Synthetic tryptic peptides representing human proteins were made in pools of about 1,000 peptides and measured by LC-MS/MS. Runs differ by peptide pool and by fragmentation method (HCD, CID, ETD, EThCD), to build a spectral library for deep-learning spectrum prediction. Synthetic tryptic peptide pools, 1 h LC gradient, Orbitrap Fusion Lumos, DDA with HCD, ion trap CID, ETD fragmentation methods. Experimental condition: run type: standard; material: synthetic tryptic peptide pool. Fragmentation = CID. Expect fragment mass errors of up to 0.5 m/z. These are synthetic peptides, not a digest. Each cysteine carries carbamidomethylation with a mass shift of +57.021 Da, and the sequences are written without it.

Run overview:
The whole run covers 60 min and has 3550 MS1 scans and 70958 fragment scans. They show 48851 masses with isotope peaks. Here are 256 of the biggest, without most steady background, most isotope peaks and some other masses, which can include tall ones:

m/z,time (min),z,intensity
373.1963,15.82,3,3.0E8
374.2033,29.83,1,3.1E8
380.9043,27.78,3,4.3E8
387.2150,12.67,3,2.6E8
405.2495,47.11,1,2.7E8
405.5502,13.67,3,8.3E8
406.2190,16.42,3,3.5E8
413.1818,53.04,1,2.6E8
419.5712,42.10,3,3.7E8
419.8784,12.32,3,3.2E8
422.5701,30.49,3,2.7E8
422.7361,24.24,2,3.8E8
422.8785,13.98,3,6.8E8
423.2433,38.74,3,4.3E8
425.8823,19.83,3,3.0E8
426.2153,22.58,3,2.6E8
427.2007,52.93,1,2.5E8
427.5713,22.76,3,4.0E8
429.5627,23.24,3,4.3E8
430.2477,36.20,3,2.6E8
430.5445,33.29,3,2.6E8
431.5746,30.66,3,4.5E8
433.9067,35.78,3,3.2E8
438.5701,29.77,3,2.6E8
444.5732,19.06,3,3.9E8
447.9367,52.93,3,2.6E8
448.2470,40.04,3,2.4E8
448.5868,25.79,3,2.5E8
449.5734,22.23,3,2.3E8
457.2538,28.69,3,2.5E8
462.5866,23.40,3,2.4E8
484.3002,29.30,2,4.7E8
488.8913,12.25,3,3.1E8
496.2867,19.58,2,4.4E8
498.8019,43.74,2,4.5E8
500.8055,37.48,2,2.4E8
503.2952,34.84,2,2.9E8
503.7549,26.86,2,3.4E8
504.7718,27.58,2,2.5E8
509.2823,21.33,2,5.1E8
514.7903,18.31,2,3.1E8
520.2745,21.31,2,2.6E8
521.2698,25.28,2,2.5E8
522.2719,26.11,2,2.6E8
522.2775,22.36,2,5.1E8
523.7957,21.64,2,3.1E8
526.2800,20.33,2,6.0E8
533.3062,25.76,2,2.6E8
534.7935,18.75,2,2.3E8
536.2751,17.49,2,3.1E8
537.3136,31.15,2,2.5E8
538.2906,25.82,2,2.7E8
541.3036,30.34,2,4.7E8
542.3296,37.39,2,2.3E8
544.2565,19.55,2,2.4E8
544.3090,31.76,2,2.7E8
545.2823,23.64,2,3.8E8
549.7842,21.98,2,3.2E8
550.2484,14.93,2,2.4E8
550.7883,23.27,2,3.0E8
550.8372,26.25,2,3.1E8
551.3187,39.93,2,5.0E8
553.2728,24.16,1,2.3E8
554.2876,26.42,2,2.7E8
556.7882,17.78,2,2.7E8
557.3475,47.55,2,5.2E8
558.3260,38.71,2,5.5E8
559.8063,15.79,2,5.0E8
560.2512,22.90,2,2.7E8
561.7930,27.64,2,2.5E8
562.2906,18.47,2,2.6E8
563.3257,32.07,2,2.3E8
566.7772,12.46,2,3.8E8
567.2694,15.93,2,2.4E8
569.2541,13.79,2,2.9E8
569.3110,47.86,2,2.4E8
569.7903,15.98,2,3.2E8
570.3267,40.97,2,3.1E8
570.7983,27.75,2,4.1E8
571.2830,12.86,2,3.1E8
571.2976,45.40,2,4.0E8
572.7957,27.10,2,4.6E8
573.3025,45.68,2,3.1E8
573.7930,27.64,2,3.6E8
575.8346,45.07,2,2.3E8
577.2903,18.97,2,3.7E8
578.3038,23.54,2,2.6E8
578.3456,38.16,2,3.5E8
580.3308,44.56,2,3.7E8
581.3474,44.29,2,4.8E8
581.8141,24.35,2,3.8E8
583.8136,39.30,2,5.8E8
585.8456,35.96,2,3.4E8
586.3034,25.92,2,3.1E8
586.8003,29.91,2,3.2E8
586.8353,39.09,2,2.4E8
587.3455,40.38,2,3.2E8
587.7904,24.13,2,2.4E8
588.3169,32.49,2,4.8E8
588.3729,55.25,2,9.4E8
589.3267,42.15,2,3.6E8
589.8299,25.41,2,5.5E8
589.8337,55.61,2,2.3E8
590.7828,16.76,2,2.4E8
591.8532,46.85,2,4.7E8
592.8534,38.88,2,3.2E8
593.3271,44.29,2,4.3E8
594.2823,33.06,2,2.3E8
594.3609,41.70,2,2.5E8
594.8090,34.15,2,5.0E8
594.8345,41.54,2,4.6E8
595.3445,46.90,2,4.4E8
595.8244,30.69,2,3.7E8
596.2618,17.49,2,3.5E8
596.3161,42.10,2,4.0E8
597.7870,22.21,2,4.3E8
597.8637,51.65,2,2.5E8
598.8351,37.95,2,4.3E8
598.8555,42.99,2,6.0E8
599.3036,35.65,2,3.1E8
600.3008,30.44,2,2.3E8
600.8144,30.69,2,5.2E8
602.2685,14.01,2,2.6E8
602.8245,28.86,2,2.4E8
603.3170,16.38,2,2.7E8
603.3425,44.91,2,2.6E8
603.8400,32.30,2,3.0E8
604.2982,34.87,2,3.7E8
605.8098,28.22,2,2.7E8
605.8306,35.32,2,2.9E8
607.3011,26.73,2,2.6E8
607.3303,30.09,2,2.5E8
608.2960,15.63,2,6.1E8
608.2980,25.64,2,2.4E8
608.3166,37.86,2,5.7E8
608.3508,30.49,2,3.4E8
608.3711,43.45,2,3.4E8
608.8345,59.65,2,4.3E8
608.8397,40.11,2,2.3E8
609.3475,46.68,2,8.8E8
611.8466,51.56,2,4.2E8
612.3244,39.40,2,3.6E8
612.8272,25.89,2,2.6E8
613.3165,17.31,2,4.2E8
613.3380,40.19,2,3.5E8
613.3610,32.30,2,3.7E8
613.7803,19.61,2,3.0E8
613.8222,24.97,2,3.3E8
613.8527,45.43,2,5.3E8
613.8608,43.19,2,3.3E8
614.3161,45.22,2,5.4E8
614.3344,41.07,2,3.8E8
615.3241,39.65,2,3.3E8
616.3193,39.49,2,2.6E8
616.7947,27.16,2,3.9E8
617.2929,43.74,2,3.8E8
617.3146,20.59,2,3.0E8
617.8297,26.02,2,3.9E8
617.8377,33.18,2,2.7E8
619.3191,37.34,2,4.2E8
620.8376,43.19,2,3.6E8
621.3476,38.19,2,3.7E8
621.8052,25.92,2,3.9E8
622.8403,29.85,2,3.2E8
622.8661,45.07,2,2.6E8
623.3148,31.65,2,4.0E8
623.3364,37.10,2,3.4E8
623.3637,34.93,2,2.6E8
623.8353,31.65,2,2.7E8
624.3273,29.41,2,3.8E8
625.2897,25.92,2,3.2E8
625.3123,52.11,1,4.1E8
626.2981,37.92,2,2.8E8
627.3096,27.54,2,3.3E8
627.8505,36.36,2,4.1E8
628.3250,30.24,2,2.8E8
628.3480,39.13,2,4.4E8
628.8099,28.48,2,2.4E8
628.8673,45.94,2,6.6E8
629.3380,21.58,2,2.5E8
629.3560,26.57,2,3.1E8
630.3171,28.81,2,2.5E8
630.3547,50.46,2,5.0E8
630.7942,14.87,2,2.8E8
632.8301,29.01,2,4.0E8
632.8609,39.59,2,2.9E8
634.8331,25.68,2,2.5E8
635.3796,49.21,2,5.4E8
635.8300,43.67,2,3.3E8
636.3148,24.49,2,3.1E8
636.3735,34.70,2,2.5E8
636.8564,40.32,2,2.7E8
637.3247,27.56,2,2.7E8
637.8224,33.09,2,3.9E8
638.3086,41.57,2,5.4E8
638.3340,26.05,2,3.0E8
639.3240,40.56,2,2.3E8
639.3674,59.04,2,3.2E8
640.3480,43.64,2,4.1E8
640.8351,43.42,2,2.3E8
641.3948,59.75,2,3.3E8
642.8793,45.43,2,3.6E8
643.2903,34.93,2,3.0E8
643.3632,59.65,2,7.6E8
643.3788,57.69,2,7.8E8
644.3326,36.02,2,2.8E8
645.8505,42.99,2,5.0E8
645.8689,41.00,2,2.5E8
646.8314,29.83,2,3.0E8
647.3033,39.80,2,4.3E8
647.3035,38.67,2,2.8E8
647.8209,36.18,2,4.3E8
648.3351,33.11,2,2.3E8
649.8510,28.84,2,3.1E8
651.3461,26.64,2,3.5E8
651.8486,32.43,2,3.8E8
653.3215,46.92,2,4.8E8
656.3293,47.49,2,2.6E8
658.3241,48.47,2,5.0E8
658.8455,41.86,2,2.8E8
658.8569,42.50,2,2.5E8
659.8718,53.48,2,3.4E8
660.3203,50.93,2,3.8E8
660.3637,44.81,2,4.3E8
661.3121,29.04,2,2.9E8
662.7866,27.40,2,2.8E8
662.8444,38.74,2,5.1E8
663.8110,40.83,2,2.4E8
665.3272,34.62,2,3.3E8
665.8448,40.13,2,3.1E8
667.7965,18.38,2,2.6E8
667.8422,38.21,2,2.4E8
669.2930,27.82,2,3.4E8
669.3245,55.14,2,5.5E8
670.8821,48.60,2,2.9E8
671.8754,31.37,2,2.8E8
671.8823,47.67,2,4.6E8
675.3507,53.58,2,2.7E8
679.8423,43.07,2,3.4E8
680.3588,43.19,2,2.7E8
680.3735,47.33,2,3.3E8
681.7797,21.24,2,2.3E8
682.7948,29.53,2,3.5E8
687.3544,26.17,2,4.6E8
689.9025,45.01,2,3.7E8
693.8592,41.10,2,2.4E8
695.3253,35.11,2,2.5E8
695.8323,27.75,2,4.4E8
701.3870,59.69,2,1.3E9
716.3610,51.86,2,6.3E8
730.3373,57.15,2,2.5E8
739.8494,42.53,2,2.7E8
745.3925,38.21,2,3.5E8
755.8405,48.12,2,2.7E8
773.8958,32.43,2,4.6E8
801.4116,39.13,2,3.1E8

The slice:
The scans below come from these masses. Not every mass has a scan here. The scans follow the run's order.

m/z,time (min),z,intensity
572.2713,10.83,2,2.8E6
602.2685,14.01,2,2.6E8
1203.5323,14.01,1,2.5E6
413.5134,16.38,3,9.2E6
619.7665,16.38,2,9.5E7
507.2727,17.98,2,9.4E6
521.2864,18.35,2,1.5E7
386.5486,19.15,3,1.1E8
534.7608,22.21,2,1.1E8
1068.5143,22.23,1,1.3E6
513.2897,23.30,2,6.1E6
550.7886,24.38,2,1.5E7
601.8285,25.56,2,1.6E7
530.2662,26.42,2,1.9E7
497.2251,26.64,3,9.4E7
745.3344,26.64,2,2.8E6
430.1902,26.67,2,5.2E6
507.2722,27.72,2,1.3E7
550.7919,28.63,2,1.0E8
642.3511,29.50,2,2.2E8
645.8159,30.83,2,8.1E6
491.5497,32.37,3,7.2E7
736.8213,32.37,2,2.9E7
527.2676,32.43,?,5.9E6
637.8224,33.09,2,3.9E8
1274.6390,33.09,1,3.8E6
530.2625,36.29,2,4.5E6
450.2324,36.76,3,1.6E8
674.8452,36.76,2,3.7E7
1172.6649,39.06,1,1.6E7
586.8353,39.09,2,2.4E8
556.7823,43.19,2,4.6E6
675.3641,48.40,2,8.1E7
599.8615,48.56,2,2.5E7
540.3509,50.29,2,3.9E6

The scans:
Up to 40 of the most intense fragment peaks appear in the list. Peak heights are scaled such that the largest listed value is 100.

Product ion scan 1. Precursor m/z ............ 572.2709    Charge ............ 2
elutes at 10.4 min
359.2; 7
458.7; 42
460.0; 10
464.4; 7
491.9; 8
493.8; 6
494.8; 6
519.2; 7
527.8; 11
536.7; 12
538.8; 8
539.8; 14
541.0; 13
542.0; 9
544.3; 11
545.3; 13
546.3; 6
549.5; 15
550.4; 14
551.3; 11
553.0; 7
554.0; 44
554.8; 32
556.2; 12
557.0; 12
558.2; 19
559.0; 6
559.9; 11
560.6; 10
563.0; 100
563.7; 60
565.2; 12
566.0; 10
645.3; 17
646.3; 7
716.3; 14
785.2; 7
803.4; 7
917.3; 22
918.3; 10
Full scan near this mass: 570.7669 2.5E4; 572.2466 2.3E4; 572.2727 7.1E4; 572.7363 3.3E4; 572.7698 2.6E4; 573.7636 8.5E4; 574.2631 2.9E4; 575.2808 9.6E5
ID: PENSASAQSPR [98%]
Ions assigned:
y3+	359.2
y5+	558.2
y5+ iso1	559.0
parent-H2O++	563.0
y6+	645.3
y6+ iso1	646.3
y7+	716.3
y8+	803.4
y9+	917.3
y9+ iso1	918.3

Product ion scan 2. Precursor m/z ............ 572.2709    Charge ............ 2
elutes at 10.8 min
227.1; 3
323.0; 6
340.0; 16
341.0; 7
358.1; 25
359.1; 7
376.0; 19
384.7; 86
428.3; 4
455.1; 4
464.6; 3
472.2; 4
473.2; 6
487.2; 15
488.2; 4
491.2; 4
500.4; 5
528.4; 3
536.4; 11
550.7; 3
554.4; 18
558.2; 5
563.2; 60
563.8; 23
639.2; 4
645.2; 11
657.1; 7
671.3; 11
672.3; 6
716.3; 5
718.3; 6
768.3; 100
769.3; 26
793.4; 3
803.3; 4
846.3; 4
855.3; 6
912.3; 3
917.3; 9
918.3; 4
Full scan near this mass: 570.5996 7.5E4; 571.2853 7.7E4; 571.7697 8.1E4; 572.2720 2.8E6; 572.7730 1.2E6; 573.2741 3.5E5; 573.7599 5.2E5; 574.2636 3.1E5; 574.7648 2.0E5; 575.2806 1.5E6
Same precursor as scan 1 and at about the same time. Shared peaks include that scan's y6+, y7+, y8+ and y9+.
ID: PENSASAQSPR [99%]
Ions assigned:
b2+	227.1
y4+	487.2
y4+ iso1	488.2
parent-H2O++	563.2
b7-H2O+	639.2
y6+	645.2
b7+	657.1
y7+	716.3
b8-NH3+	768.3
b8-NH3+ iso1	769.3
y8+	803.3
b9-NH3+	855.3
y9+	917.3
y9+ iso1	918.3

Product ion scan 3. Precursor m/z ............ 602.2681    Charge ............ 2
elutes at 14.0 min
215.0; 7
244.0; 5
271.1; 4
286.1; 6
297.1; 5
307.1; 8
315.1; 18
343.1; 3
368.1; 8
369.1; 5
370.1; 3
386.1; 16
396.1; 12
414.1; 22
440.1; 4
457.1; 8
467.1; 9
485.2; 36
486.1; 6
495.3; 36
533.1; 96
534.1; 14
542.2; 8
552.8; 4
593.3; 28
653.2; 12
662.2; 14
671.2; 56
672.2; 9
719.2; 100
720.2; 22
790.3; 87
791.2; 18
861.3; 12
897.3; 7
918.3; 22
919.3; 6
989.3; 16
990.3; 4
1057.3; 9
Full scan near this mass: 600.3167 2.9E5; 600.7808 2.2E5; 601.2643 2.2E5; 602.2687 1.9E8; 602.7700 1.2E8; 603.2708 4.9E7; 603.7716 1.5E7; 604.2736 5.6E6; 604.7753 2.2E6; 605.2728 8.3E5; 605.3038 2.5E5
ID: VDAGAAGEPECK [99%]
Ions assigned:
b2+	215.0
b3+	286.1
y2+	307.1
a4+	315.1
b4+	343.1
a5+	386.1
b5-H2O+	396.1
b5+	414.1
a6+	457.1
b6-H2O+	467.1
b6+	485.2
b6+ iso1	486.1
y10++	495.3
y4+	533.1
y4+ iso1	534.1
b7+	542.2
y11++	552.8
parent-H2O++	593.3
b8-H2O+	653.2
y5+	662.2
b8+	671.2
b8+ iso1	672.2
y6+	719.2
y6+ iso1	720.2
y7+	790.3
y7+ iso1	791.2
y8+	861.3
b10+	897.3
y9+	918.3
y9+ iso1	919.3
y10+	989.3
y10+ iso1	990.3
b11+	1057.3

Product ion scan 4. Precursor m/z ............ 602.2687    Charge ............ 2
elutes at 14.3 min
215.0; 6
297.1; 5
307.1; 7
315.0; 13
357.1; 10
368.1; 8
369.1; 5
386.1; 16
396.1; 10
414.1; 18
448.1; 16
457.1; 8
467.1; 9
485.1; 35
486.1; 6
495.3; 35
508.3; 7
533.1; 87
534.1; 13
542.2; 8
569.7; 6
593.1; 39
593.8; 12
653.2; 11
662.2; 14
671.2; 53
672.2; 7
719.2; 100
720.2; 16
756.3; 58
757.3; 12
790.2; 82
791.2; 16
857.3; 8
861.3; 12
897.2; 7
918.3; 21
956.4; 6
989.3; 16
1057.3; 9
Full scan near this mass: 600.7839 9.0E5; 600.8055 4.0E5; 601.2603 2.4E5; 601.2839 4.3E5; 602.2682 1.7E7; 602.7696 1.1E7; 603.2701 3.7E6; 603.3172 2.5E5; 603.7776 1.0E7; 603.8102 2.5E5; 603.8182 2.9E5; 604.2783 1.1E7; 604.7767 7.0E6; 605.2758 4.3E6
The same precursor as scan 3 and at about the same time. Shared peaks include scan 3's y4+, y5+, y6+, y7+, y8+, y9+, y10+ and y10++.
ID: VDAGAAGEPECK [99%]
Ions assigned:
b2+	215.0
y2+	307.1
a4+	315.0
a5+	386.1
b5-H2O+	396.1
b5+	414.1
a6+	457.1
b6-H2O+	467.1
b6+	485.1
b6+ iso1	486.1
y10++	495.3
y4+	533.1
y4+ iso1	534.1
b7+	542.2
parent-H2O++	593.1
b8-H2O+	653.2
y5+	662.2
b8+	671.2
b8+ iso1	672.2
y6+	719.2
y6+ iso1	720.2
y7+	790.2
y7+ iso1	791.2
y8+	861.3
b10+	897.2
y9+	918.3
y10+	989.3
b11+	1057.3

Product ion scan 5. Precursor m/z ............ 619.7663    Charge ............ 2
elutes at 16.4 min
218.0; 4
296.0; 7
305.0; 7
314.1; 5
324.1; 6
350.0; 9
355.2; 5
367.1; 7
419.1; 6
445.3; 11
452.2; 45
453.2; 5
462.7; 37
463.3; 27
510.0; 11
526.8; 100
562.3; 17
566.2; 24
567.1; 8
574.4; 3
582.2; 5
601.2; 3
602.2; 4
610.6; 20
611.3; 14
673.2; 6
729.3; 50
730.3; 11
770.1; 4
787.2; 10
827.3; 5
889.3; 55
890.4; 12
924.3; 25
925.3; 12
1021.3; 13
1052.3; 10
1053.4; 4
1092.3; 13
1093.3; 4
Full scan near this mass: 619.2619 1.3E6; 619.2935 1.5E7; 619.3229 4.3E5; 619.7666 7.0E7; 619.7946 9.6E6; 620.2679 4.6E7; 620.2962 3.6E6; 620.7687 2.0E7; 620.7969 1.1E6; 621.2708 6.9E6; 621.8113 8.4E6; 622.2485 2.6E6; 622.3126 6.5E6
ID: DAYCYNPHAK [99%]
Ions assigned:
y2+	218.0
b3+	350.0
y3+	355.2
y7++	445.3
y4+	452.2
y4+ iso1	453.2
b4+	510.0
y8++	526.8
y9++	562.3
y5+	566.2
y5+ iso1	567.1
parent-H2O++	610.6
b5+	673.2
y6+	729.3
y6+ iso1	730.3
b6-NH3+	770.1
b6+	787.2
y7+	889.3
y7+ iso1	890.4
b8+	1021.3
y8+	1052.3
y8+ iso1	1053.4
b9+	1092.3
b9+ iso1	1093.3

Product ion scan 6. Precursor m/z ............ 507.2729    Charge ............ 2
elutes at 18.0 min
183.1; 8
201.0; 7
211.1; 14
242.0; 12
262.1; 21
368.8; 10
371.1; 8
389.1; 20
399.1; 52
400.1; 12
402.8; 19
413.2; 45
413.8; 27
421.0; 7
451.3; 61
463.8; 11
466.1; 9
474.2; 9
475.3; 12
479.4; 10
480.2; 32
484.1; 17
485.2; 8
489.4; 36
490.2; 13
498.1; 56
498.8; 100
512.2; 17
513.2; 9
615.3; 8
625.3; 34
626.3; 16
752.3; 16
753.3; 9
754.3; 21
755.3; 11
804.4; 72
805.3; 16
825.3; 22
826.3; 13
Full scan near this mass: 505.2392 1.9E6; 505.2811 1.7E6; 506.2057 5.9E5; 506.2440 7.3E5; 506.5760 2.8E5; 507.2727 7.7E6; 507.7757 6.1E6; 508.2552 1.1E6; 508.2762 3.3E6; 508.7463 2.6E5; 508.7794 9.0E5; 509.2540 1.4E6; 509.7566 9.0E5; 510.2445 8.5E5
ID: STAEILHSR [99%]
Ions assigned:
b3-H2O+	242.0
y2+	262.1
b4-H2O+	371.1
b4+	389.1
y3+	399.1
y3+ iso1	400.1
y7++	413.2
y8++	463.8
a5+	474.2
b5-H2O+	484.1
parent-H2O++	498.1
y4+	512.2
b6+	615.3
y5+	625.3
y5+ iso1	626.3
b7+	752.3
b7+ iso1	753.3
y6+	754.3
y6+ iso1	755.3
y7+	825.3
y7+ iso1	826.3

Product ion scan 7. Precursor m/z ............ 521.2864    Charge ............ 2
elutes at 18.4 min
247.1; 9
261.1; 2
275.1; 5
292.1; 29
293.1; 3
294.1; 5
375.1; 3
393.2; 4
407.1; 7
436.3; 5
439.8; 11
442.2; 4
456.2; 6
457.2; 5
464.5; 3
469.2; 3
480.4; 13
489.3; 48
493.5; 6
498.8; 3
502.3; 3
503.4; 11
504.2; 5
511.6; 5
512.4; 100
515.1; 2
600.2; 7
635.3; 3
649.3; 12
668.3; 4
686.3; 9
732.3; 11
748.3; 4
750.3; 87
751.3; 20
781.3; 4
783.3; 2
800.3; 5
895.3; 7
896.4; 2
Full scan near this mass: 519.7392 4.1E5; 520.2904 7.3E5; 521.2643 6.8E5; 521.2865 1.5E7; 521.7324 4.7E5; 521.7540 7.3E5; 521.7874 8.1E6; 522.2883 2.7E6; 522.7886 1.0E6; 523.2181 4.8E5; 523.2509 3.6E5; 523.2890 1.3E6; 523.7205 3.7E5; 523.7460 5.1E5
ID: YKTEIIM[Oxidation]K [99%]
Ions assigned:
b2-NH3+	275.1
b2+	292.1
y2+	294.1
b3-H2O+	375.1
b3+	393.2
y3+	407.1
y7++	439.8
parent-H2O++	512.4
b5+	635.3
y5+	649.3
y6-H2O+	732.3
b6+	748.3
y6+	750.3
y6+ iso1	751.3
b7+	895.3
b7+ iso1	896.4

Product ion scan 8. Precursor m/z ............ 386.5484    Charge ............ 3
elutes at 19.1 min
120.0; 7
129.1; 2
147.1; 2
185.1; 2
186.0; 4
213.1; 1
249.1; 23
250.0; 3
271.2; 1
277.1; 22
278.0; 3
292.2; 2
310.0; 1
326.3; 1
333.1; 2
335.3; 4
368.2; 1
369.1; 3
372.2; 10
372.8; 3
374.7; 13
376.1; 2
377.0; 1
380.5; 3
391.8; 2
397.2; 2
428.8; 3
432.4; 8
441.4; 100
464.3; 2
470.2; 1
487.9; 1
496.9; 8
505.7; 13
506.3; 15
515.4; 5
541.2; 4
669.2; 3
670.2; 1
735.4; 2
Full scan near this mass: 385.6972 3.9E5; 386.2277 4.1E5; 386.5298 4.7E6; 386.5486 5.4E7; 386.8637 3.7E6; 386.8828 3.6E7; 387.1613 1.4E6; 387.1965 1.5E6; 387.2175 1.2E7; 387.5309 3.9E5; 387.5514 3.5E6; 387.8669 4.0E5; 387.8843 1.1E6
ID: FEVLKAHADK [99%]
Ions assigned:
y1-H2O+	129.1
a2+	249.1
b2+	277.1
y6++	335.3
b3+	376.1
y7++	391.8
y8++	441.4
y9-H2O++	496.9
y9++	505.7
b9++	506.3
y5+	541.2
y6+	669.2
y6+ iso1	670.2

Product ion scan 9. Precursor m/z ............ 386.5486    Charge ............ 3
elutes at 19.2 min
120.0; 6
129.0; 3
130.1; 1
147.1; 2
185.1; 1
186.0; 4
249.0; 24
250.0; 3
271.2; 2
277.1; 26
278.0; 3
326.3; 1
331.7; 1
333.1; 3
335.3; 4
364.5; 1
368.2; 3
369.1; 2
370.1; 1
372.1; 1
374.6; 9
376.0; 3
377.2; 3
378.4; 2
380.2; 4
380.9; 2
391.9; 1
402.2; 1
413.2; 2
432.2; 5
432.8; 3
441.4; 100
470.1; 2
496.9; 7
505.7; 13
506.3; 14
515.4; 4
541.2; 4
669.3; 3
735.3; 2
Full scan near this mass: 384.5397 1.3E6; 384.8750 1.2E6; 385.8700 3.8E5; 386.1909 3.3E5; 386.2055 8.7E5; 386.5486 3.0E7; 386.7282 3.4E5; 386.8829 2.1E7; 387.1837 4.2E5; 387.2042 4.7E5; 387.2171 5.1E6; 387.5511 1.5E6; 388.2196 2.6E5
The same precursor as scan 8 and at about the same time. Shared peaks include that scan's b2+, b3+, b9++, y5+, y6+, y6++, y8++ and y9++.
ID: FEVLKAHADK [99%]
Ions assigned:
y1-H2O+	129.0
a2+	249.0
b2+	277.1
y3+	333.1
y6++	335.3
b3+	376.0
b7++	413.2
y8-H2O++	432.2
y8++	441.4
y9++	505.7
b9++	506.3
y5+	541.2
y6+	669.3

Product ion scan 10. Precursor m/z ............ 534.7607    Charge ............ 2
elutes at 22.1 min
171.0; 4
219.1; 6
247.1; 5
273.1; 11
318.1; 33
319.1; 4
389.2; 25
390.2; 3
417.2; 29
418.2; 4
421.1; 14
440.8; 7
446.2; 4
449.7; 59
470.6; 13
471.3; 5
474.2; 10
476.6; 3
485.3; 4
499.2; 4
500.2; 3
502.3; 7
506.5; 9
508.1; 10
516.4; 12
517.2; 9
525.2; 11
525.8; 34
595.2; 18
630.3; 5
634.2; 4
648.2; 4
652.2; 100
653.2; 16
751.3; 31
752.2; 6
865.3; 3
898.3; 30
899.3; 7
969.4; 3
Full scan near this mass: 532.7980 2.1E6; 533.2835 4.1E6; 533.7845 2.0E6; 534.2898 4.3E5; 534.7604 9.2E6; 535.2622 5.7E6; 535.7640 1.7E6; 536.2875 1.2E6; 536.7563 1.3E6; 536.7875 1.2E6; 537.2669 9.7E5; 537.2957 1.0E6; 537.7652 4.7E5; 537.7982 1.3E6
ID: VAFVGSSGCGK [99%]
Ions assigned:
b2+	171.0
b3+	318.1
a4+	389.2
b4+	417.2
b4+ iso1	418.2
y4+	421.1
y9-H2O++	440.8
a5+	446.2
y9++	449.7
b5+	474.2
y10++	485.3
y5+	508.1
parent-H2O++	525.8
y6+	595.2
b7-H2O+	630.3
y7-H2O+	634.2
b7+	648.2
y7+	652.2
y7+ iso1	653.2
y8+	751.3
y8+ iso1	752.2
b9+	865.3
y9+	898.3
y9+ iso1	899.3
y10+	969.4

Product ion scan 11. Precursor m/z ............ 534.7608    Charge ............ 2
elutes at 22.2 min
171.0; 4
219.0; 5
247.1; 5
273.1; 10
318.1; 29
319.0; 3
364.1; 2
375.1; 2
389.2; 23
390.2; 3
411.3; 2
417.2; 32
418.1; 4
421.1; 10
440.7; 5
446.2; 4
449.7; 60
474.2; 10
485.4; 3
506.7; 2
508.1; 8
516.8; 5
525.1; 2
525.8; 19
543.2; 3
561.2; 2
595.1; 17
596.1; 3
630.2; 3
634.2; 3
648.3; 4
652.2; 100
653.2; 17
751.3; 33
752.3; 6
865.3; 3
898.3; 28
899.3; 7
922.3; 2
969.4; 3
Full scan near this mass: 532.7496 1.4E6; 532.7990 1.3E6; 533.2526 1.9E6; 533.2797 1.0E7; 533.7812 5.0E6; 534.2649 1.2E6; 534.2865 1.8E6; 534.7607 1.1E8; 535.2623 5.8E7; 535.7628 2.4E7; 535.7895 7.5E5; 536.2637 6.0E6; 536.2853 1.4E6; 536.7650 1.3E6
Same precursor as scan 10 and at about the same time. Shared peaks include that scan's y5+, y6+, y7+, y8+, y9+, y9++, y10+ and y10++.
ID: VAFVGSSGCGK [99%]
Ions assigned:
b2+	171.0
b3+	318.1
y3+	364.1
a4+	389.2
b4+	417.2
b4+ iso1	418.1
y4+	421.1
y9-H2O++	440.7
a5+	446.2
y9++	449.7
b5+	474.2
y10++	485.4
y5+	508.1
parent-H2O++	525.8
b6-H2O+	543.2
b6+	561.2
y6+	595.1
y6+ iso1	596.1
b7-H2O+	630.2
y7-H2O+	634.2
b7+	648.3
y7+	652.2
y7+ iso1	653.2
y8+	751.3
y8+ iso1	752.3
b9+	865.3
y9+	898.3
y9+ iso1	899.3
b10+	922.3
y10+	969.4

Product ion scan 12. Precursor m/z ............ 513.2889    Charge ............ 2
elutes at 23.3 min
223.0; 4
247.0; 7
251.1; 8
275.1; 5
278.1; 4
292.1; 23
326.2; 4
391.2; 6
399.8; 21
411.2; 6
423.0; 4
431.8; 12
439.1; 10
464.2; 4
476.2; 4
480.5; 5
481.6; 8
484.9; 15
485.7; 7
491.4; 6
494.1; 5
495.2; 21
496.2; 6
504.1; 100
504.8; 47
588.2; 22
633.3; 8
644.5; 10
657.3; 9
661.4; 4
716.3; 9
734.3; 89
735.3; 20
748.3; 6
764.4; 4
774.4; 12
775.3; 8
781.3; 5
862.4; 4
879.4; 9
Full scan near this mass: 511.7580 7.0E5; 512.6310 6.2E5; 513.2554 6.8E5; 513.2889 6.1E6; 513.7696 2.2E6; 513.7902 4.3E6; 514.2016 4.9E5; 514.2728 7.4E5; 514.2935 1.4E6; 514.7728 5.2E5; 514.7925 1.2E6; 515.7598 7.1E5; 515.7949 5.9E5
Relative to scan 7, this peptide measures about 15.99 Da lighter. Recurring here: that scan's b2+ and b6+. Moved by the same mass: that scan's b7+ to 879.4, y2+ to 278.1, y3+ to 391.2, y5+ to 633.3, y6+ to 734.3.
ID: YKTEIIMK [99%]
Ions assigned:
b2-NH3+	275.1
y2+	278.1
b2+	292.1
y3+	391.2
y7++	431.8
a4+	494.1
y5+	633.3
y6-H2O+	716.3
y6+	734.3
y6+ iso1	735.3
b6+	748.3
b7+	879.4

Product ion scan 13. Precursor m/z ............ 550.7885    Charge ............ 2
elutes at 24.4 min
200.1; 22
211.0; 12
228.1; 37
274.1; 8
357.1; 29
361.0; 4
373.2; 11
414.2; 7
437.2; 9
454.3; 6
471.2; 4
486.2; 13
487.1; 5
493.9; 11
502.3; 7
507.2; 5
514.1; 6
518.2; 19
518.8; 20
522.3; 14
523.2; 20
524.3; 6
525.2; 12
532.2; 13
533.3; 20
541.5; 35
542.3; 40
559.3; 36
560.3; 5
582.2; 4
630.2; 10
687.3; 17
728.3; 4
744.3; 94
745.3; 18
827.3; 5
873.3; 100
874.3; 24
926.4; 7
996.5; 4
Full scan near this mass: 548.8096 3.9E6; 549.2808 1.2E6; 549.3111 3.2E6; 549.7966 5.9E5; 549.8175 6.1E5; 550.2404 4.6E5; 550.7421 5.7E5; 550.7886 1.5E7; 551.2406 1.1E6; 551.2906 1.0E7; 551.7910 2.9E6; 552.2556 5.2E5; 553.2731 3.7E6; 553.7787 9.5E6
ID: NLEGGAGEVVR [99%]
Ions assigned:
a2+	200.1
b2-NH3+	211.0
b2+	228.1
y2+	274.1
b3+	357.1
y3+	373.2
b4+	414.2
y9++	437.2
b5-NH3+	454.3
b5+	471.2
y10++	493.9
y4+	502.3
a6+	514.1
b6-NH3+	525.2
parent-H2O++	541.5
y5+	559.3
y5+ iso1	560.3
b7-NH3+	582.2
y6+	630.2
y7+	687.3
b8+	728.3
y8+	744.3
y8+ iso1	745.3
b9+	827.3
y9+	873.3
y9+ iso1	874.3
b10+	926.4

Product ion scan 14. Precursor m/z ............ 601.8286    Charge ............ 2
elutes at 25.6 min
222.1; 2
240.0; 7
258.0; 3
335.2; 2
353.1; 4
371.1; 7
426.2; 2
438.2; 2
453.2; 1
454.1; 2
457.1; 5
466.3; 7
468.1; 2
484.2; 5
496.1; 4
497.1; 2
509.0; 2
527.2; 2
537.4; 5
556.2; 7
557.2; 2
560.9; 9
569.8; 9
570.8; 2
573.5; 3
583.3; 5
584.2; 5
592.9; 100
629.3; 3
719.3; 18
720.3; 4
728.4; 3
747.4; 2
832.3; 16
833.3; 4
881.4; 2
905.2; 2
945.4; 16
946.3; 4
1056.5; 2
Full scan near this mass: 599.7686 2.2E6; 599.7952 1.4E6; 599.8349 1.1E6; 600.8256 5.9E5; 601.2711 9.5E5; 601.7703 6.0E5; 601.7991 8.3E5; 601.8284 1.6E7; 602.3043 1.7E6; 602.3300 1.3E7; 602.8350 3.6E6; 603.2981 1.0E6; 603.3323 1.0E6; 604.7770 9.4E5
ID: EKIIYVYM[Oxidation]K [99%]
Ions assigned:
b2-H2O+	240.0
b2+	258.0
b3-H2O+	353.1
b3+	371.1
y3+	457.1
b4-H2O+	466.3
b4+	484.2
y8++	537.4
y4+	556.2
y4+ iso1	557.2
parent-H2O++	592.9
b5-H2O+	629.3
y5+	719.3
y5+ iso1	720.3
b6-H2O+	728.4
y6+	832.3
y6+ iso1	833.3
y7+	945.4
y7+ iso1	946.3

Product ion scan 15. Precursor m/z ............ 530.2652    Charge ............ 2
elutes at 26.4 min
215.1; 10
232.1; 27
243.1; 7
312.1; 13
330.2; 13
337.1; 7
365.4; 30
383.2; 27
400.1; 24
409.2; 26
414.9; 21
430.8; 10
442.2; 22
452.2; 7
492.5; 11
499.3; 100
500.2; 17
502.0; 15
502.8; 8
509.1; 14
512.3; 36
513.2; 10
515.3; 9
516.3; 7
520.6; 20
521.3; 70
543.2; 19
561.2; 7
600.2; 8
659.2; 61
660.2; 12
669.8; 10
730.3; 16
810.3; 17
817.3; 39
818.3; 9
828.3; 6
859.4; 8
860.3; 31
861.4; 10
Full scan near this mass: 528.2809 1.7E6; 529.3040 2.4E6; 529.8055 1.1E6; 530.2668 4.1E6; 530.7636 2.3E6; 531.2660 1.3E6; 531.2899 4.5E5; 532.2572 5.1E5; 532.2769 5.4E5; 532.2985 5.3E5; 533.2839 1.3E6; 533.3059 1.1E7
ID: ELSACGPLGR [99%]
Ions assigned:
a2+ or y2-NH3+	215.1
y2+	232.1
b2+	243.1
b3-H2O+	312.1
b3+	330.2
b4-H2O+	383.2
y8++	409.2
y4+	442.2
y5+	499.3
y5+ iso1	500.2
parent-H2O++	521.3
b5-H2O+	543.2
b5+	561.2
b6-H2O+	600.2
y6+	659.2
y6+ iso1	660.2
y7+	730.3
b8-H2O+	810.3
y8+	817.3
y8+ iso1	818.3
b8+	828.3

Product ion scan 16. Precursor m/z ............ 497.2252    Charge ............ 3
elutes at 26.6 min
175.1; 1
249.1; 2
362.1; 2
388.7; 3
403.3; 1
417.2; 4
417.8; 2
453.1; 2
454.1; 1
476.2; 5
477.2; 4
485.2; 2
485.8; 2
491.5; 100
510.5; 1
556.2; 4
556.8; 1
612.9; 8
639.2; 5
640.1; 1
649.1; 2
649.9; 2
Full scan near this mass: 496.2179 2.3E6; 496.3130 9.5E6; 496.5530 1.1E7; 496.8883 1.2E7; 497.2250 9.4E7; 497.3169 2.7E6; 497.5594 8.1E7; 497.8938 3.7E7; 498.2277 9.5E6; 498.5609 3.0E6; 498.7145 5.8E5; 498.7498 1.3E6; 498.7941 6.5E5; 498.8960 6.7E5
ID: QHIDYGHWYDR [95%]
Ions assigned:
b2-NH3+	249.1
y5++	388.7
b4-H2O+	476.2
parent-H2O+++	491.5
y8++	556.2
y9++	612.9

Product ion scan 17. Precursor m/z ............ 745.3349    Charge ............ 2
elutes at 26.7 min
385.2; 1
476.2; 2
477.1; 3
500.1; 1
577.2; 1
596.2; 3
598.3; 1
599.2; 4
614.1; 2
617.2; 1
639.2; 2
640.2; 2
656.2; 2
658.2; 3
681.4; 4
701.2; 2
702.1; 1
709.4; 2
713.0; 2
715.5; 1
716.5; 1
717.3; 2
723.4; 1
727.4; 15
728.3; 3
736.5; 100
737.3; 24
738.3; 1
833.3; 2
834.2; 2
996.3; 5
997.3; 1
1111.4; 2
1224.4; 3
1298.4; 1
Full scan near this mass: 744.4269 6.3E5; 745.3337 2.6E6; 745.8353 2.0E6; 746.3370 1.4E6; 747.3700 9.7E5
ID: QHIDYGHWYDR [95%]
Ions assigned:
b4-NH3+	477.1
b10++	658.2
y10++	681.4
parent-H2O++	736.5
parent-NH3++	737.3
y7+	996.3
y7+ iso1	997.3
y8+	1111.4
y9+	1224.4

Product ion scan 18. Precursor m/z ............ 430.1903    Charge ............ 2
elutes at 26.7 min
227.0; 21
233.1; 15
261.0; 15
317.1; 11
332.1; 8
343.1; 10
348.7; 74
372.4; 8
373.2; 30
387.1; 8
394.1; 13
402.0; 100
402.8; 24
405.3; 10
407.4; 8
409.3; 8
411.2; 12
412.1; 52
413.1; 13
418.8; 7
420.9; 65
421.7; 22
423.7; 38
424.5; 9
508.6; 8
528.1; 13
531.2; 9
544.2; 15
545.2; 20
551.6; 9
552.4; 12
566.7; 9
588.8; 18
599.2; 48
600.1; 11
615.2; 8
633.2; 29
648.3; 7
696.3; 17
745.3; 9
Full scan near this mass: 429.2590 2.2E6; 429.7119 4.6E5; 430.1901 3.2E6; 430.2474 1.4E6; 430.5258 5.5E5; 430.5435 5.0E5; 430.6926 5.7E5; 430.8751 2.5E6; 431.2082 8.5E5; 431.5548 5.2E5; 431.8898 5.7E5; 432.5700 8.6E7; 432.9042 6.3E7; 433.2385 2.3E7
ID: YPAWDAH [95%]
Ions assigned:
y2+	227.0
a2+	233.1
b2+	261.0
b3+	332.1
y6++	348.7
parent-H2O++	420.9
y4+	528.1
y5+	599.2
y5+ iso1	600.1
b5-H2O+	615.2
b5+	633.2
y6+	696.3

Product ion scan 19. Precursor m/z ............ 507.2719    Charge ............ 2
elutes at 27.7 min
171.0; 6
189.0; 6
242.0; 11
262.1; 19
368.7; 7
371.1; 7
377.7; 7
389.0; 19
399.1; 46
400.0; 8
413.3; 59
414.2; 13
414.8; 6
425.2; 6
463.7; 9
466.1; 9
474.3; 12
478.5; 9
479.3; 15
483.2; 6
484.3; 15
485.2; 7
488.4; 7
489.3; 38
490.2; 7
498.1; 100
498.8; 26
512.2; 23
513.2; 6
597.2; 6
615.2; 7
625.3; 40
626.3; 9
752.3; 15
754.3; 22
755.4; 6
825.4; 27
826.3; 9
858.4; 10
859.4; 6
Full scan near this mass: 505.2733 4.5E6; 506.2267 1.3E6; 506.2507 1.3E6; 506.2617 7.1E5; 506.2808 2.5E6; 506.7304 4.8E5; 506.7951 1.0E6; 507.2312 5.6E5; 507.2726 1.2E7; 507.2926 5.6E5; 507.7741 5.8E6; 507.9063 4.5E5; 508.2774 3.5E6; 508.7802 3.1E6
Same precursor as scan 6, but 10 min later. Shared peaks include that scan's y2+, y3+, y4+, y5+, y6+, y7+, y7++ and y8++.
ID: STAEILHSR [99%]
Ions assigned:
b2-H2O+	171.0
b2+	189.0
b3-H2O+	242.0
y2+	262.1
y6-H2O++	368.7
b4-H2O+	371.1
y6++	377.7
b4+	389.0
y3+	399.1
y3+ iso1	400.0
y7++	413.3
y8++	463.7
parent-H2O++	498.1
y4+	512.2
y4+ iso1	513.2
b6-H2O+	597.2
b6+	615.2
y5+	625.3
y5+ iso1	626.3
b7+	752.3
y6+	754.3
y6+ iso1	755.4
y7+	825.4
y7+ iso1	826.3

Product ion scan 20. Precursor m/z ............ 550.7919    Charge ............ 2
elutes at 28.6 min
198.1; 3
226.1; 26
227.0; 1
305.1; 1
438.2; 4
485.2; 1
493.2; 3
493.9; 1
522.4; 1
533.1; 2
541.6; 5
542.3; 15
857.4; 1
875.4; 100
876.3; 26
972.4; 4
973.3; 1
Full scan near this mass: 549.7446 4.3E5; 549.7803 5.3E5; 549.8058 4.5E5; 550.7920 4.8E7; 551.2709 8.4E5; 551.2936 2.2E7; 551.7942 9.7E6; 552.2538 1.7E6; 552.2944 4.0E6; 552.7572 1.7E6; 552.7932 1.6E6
ID: PQPCSLLGTK [60%]
Ions assigned:
a2+	198.1
b2+	226.1
y8++	438.2
y9-H2O++	493.2
parent-H2O++	541.6
y8-H2O+	857.4
y8+	875.4
y8+ iso1	876.3

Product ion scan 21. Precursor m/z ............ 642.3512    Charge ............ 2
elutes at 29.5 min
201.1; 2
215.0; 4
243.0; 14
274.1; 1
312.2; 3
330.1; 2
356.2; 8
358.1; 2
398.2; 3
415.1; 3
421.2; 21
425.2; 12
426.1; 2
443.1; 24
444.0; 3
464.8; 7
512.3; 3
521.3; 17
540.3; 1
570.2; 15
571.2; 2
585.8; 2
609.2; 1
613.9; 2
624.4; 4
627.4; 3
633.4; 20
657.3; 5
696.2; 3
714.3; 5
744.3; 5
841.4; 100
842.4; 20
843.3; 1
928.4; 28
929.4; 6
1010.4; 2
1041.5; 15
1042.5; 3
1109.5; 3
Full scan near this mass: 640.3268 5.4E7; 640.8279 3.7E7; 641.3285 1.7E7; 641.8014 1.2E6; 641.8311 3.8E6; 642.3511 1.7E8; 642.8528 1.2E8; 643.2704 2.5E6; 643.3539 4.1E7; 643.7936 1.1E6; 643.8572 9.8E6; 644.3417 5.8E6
ID: LELSPSSPAQVR [99%]
Ions assigned:
a2+	215.0
b2+	243.0
y2+	274.1
b3+	356.2
a4+	415.1
y8++	421.2
b4-H2O+	425.2
b4+	443.1
b4+ iso1	444.0
y9++	464.8
a5+	512.3
y10++	521.3
b5+	540.3
y5+	570.2
y5+ iso1	571.2
b6-H2O+	609.2
b6+	627.4
parent-H2O++	633.4
y6+	657.3
b7-H2O+	696.2
b7+	714.3
y7+	744.3
y8+	841.4
y8+ iso1	842.4
y9+	928.4
y9+ iso1	929.4
b10+	1010.4
y10+	1041.5
y10+ iso1	1042.5
b11+	1109.5

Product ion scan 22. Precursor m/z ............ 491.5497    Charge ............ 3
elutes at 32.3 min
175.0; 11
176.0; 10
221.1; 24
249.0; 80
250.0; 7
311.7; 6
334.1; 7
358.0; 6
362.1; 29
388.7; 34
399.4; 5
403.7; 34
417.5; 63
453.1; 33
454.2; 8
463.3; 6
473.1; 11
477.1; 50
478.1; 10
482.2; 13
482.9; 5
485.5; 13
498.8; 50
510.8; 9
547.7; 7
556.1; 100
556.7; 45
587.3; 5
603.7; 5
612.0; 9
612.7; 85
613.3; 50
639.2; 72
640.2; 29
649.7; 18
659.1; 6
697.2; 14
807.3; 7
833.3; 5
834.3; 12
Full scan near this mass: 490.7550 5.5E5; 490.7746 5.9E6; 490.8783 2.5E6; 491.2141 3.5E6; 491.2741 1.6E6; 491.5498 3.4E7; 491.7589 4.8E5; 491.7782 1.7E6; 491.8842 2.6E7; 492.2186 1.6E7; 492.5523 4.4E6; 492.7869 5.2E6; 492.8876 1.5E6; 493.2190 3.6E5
Compared with scan 16, the neutral mass is about 17.03 Da lighter. The peaks in common include that scan's y5++, y8++ and y9++.
ID: [Gln->pyro-Glu]-QHIDYGHWYDR [95%]
Ions assigned:
y1+	175.0
a2+	221.1
b2+	249.0
b5-H2O++	311.7
a3+	334.1
b3+	362.1
y5++	388.7
b7++ or y6++	417.5
y3+	453.1
y3+ iso1	454.2
b4+	477.1
b4+ iso1	478.1
parent-H2O+++	485.5
y7++	498.8
b8++	510.8
y8++	556.1
y9-H2O++	603.7
y9++	612.7
y4+	639.2
b10++	649.7
b6+	697.2
y6+	833.3
b7+	834.3

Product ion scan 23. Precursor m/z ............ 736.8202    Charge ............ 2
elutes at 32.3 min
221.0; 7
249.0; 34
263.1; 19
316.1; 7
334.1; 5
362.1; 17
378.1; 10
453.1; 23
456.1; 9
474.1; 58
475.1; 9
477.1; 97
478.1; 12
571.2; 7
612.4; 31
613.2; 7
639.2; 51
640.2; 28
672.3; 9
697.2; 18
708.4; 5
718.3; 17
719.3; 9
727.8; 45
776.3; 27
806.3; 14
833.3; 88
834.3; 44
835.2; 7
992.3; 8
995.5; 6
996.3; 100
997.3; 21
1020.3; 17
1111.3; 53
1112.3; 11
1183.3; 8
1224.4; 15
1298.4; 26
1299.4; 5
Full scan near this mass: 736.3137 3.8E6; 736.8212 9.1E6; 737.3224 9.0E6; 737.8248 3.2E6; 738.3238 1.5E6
Same neutral mass as scan 22, at another charge and at about the same time. The peaks in common include that scan's b2+, b3+, b4+, b6+, y3+, y4+ and y6+.
ID: [Gln->pyro-Glu]-QHIDYGHWYDR [95%]
Ions assigned:
a2+	221.0
b2+	249.0
a3+	334.1
b3+	362.1
y3+	453.1
b4+	477.1
b4+ iso1	478.1
y4+	639.2
b5+	640.2
y10-H2O++	672.3
b6+	697.2
parent-H2O++	727.8
y5+	776.3
a7+	806.3
y6+	833.3
a8+	992.3
y7+	996.3
y7+ iso1	997.3
b8+	1020.3
y8+	1111.3
y8+ iso1	1112.3
b9+	1183.3
y9+	1224.4
b10+	1298.4
b10+ iso1	1299.4

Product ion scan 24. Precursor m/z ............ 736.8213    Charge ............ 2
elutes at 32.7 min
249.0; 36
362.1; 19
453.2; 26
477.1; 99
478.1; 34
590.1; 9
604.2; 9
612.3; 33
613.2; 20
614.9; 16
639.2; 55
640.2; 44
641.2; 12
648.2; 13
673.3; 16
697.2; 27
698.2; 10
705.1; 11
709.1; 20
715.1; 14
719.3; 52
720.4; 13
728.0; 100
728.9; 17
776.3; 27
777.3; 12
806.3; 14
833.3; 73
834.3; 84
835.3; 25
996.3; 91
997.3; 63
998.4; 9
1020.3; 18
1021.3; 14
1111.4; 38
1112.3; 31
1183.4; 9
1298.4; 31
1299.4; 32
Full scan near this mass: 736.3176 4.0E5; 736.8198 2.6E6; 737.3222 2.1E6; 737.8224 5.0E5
Same neutral mass as scan 22, at another charge and at about the same time. Recurring here: scan 22's b2+, b3+, b4+, b6+, b7+, y3+, y4+ and y6+.
ID: [Gln->pyro-Glu]-QHIDYGHWYDR [95%]
Ions assigned:
b2+	249.0
b3+	362.1
y3+	453.2
b4+	477.1
b4+ iso1	478.1
y4+	639.2
b6+	697.2
b6+ iso1	698.2
parent-H2O++	728.0
y5+	776.3
y5+ iso1	777.3
a7+	806.3
y6+	833.3
b7+	834.3
b7+ iso1	835.3
y7+	996.3
y7+ iso1	997.3
b8+	1020.3
b8+ iso1	1021.3
y8+	1111.4
y8+ iso1	1112.3
b9+	1183.4
b10+	1298.4

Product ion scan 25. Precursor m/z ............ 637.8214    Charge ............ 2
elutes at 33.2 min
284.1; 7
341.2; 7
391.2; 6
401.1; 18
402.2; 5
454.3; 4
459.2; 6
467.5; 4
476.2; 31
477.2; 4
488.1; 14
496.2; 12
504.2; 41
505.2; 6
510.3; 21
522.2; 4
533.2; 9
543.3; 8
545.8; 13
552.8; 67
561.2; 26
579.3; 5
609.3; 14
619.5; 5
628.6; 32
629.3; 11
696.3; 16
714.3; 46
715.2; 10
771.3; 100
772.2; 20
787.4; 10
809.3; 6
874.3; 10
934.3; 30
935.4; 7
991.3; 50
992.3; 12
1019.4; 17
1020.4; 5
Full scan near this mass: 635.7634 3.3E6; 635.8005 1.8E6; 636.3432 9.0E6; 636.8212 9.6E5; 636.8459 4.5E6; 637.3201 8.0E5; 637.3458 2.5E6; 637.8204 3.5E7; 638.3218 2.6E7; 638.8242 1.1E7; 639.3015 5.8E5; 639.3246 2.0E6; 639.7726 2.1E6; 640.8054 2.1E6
ID: GLLGYGPESPER [99%]
Ions assigned:
b3+	284.1
b4+	341.2
y3+	401.1
y3+ iso1	402.2
y8++	467.5
a5+	476.2
y4+	488.1
y9++	496.2
b5+	504.2
b5+ iso1	505.2
a6+	533.2
b6-H2O+	543.3
y10++	552.8
b6+	561.2
y11++	609.3
parent-H2O++	628.6
y6-H2O+	696.3
y6+	714.3
y6+ iso1	715.2
y7+	771.3
y7+ iso1	772.2
b8+	787.4
b9+	874.3
y8+	934.3
y8+ iso1	935.4
y9+	991.3
y9+ iso1	992.3

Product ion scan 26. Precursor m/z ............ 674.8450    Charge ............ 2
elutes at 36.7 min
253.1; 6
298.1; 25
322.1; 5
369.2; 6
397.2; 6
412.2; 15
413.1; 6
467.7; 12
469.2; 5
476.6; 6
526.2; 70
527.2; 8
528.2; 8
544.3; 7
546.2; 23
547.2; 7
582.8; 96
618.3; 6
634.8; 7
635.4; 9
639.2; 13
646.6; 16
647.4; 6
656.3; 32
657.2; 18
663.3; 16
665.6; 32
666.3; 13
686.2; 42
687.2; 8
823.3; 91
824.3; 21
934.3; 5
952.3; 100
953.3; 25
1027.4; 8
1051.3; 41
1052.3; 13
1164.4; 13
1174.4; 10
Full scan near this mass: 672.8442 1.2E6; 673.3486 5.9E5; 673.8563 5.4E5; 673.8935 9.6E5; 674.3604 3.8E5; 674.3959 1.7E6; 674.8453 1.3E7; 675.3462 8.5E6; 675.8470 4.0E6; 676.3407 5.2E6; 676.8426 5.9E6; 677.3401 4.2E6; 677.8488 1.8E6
ID: ALLVEHCGFFR [99%]
Ions assigned:
b3+	298.1
y2+	322.1
a4+	369.2
b4+	397.2
y6++ or b7++	412.2
y7-H2O++	467.7
y3+	469.2
y7++	476.6
y4+ or b5+	526.2
y9++	582.8
y10++	639.2
b6+	663.3
parent-H2O++	665.6
y5+	686.2
y5+ iso1	687.2
y6+	823.3
y6+ iso1	824.3
y7-H2O+	934.3
y7+	952.3
y7+ iso1	953.3
b9+	1027.4
y8+	1051.3
y8+ iso1	1052.3
y9+	1164.4
b10+	1174.4

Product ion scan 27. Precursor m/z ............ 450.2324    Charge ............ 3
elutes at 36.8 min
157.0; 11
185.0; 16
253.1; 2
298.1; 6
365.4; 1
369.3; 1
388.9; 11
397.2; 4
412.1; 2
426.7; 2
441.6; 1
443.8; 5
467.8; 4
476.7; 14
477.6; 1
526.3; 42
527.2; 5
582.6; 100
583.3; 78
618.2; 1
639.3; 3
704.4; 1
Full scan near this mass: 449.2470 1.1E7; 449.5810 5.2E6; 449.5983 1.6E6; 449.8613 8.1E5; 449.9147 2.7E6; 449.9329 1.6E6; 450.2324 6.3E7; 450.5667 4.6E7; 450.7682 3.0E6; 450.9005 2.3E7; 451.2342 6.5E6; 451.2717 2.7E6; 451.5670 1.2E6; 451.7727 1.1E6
Same neutral mass as scan 26, in a different charge state and at about the same time. Shared peaks include that scan's b3+, b4+, y7++, y9++ and y10++.
ID: ALLVEHCGFFR [99%]
Ions assigned:
a2+ or y1-H2O+	157.0
b2+	185.0
b3+	298.1
y9+++	388.9
b4+	397.2
y10+++	426.7
y7-H2O++	467.8
y7++	476.7
y9++	582.6
y10++	639.3

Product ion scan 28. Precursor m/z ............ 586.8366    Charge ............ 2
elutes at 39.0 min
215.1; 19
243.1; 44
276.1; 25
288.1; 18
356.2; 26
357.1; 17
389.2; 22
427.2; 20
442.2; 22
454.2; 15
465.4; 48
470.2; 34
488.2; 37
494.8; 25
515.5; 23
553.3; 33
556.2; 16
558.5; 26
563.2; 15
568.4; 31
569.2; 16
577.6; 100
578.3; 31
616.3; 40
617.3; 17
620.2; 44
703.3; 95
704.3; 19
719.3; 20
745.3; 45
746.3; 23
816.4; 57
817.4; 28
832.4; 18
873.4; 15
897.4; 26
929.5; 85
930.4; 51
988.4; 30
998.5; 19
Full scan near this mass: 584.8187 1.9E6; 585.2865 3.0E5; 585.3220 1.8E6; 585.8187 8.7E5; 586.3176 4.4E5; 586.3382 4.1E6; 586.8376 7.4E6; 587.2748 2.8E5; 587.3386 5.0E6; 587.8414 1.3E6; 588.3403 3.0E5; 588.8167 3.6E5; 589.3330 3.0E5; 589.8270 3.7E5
ID: ALDGISQVLTR [99%]
Ions assigned:
y2+	276.1
b4+	357.1
y3+	389.2
b5+	470.2
y4+	488.2
y9++	494.8
parent-H2O++	577.6
y5+	616.3
y5+ iso1	617.3
y6+	703.3
y6+ iso1	704.3
y7+	816.4
y7+ iso1	817.4
y8+	873.4
b9+	897.4
y9+	988.4
b10+	998.5

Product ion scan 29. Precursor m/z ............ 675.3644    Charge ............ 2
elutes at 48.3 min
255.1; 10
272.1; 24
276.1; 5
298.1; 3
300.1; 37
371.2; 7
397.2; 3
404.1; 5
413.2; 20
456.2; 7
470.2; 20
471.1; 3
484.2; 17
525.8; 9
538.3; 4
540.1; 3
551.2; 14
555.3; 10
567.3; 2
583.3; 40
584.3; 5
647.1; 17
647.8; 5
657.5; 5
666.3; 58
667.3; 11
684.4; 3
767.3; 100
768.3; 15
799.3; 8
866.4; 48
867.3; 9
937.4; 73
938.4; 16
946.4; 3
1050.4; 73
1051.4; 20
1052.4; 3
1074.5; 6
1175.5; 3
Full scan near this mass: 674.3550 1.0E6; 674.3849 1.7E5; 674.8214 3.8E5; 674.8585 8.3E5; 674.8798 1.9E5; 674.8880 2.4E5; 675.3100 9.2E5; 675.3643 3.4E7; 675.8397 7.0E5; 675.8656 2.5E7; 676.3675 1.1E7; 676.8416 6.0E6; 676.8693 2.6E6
ID: WLIAVTDFQTR [99%]
Ions assigned:
a2+	272.1
y2+	276.1
b2+	300.1
y3+	404.1
b3+	413.2
a4+	456.2
b4+	484.2
y9++	525.8
y4+	551.2
a5+	555.3
b5+	583.3
b5+ iso1	584.3
b6+	684.4
y6+	767.3
y6+ iso1	768.3
b7+	799.3
y7+	866.4
y7+ iso1	867.3
y8+	937.4
y8+ iso1	938.4
b8+	946.4
y9+	1050.4
y9+ iso1	1051.4
b9+	1074.5
b10+	1175.5

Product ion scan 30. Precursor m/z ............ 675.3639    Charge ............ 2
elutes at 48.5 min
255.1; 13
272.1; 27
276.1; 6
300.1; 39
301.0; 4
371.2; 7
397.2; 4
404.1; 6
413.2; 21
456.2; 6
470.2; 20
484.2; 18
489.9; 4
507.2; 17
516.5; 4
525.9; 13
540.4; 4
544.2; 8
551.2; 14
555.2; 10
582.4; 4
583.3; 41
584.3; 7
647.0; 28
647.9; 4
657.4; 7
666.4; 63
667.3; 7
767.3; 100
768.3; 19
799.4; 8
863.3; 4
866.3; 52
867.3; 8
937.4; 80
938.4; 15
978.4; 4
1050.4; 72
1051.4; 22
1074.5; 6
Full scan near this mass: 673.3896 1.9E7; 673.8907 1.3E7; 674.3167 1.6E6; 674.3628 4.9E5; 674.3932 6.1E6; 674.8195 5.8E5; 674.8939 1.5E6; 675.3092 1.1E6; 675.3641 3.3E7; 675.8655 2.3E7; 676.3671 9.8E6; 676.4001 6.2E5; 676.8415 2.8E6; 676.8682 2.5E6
Same precursor as scan 29 and at about the same time. The peaks in common include that scan's y2+, y3+, y4+, y6+, y7+, y8+, y9+ and y9++.
ID: WLIAVTDFQTR [99%]
Ions assigned:
a2+	272.1
y2+	276.1
b2+	300.1
y3+	404.1
b3+	413.2
a4+	456.2
b4+	484.2
y9++	525.9
y4+	551.2
y10++	582.4
b5+	583.3
b5+ iso1	584.3
y6+	767.3
y6+ iso1	768.3
b7+	799.4
y7+	866.3
y7+ iso1	867.3
y8+	937.4
y8+ iso1	938.4
y9+	1050.4
y9+ iso1	1051.4
b9+	1074.5

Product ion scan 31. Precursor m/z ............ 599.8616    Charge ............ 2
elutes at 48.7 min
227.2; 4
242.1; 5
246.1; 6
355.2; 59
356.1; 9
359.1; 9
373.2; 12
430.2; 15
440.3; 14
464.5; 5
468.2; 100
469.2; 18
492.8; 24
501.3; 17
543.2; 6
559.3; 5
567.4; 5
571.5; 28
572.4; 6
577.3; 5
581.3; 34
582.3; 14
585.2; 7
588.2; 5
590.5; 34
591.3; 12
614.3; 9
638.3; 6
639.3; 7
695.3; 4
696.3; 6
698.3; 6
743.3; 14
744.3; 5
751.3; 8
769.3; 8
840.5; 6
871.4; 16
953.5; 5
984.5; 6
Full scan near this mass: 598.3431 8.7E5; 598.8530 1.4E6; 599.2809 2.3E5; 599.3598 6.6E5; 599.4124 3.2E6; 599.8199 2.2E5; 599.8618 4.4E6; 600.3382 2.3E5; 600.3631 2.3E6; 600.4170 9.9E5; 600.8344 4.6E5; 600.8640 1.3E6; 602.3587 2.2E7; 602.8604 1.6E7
ID: LTIQEIAALAR [99%]
Ions assigned:
y2+	246.1
y3+	359.1
y4+	430.2
y9++	492.8
y5+	501.3
y10++	543.2
b5-H2O+	567.4
b5+	585.2
parent-H2O++	590.5
y6+	614.3
b6+	698.3
y7+	743.3
y7+ iso1	744.3
b7-H2O+	751.3
b7+	769.3
b8+	840.5
y8+	871.4
b9+	953.5
y9+	984.5

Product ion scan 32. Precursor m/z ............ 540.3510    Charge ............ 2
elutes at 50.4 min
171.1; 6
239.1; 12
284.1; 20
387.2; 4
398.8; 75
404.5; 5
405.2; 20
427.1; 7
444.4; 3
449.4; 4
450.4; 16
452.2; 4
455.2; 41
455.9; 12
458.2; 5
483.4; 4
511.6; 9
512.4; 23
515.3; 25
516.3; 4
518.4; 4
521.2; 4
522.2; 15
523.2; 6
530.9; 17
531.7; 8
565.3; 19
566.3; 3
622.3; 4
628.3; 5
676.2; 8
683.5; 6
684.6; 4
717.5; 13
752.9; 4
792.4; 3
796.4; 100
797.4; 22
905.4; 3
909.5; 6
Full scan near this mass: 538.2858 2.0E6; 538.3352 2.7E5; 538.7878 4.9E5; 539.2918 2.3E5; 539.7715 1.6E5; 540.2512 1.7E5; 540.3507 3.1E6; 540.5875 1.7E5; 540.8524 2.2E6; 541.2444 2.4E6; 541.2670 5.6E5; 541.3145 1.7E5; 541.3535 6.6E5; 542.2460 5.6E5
ID: VALPALGAVLR [99%]
Ions assigned:
b2+	171.1
b3+	284.1
y3+	387.2
y8++	398.8
b5+	452.2
y9++	455.2
y4+	458.2
y5+	515.3
y5+ iso1	516.3
b6+	565.3
b6+ iso1	566.3
b7+	622.3
y6+	628.3
b9+	792.4
y8+	796.4
y8+ iso1	797.4
b10+	905.4
y9+	909.5

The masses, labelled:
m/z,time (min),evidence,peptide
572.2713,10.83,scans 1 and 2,PENSASAQSPR
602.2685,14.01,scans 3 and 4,VDAGAAGEPECK
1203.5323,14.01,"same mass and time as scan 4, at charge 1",VDAGAAGEPECK
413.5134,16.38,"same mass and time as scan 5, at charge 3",DAYCYNPHAK
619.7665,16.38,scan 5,DAYCYNPHAK
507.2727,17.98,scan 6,STAEILHSR
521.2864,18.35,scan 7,YKTEIIM[Oxidation]K
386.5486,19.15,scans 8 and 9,FEVLKAHADK
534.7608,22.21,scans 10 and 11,VAFVGSSGCGK
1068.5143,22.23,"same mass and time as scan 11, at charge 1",VAFVGSSGCGK
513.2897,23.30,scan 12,YKTEIIMK
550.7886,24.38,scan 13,NLEGGAGEVVR
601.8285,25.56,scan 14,EKIIYVYM[Oxidation]K
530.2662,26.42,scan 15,ELSACGPLGR
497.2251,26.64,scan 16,QHIDYGHWYDR
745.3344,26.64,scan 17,QHIDYGHWYDR
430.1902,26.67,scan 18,YPAWDAH
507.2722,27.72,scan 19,STAEILHSR
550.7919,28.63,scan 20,PQPCSLLGTK (uncertain)
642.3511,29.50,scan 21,LELSPSSPAQVR
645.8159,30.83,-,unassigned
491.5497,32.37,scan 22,[Gln->pyro-Glu]-QHIDYGHWYDR
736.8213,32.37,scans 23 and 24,[Gln->pyro-Glu]-QHIDYGHWYDR
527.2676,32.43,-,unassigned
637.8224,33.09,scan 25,GLLGYGPESPER
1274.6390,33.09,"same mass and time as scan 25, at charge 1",GLLGYGPESPER
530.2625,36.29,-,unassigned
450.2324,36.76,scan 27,ALLVEHCGFFR
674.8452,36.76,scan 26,ALLVEHCGFFR
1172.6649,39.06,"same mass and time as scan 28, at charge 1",ALDGISQVLTR
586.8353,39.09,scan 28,ALDGISQVLTR
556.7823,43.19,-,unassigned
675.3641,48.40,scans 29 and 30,WLIAVTDFQTR
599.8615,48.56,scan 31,LTIQEIAALAR
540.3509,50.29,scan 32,VALPALGAVLR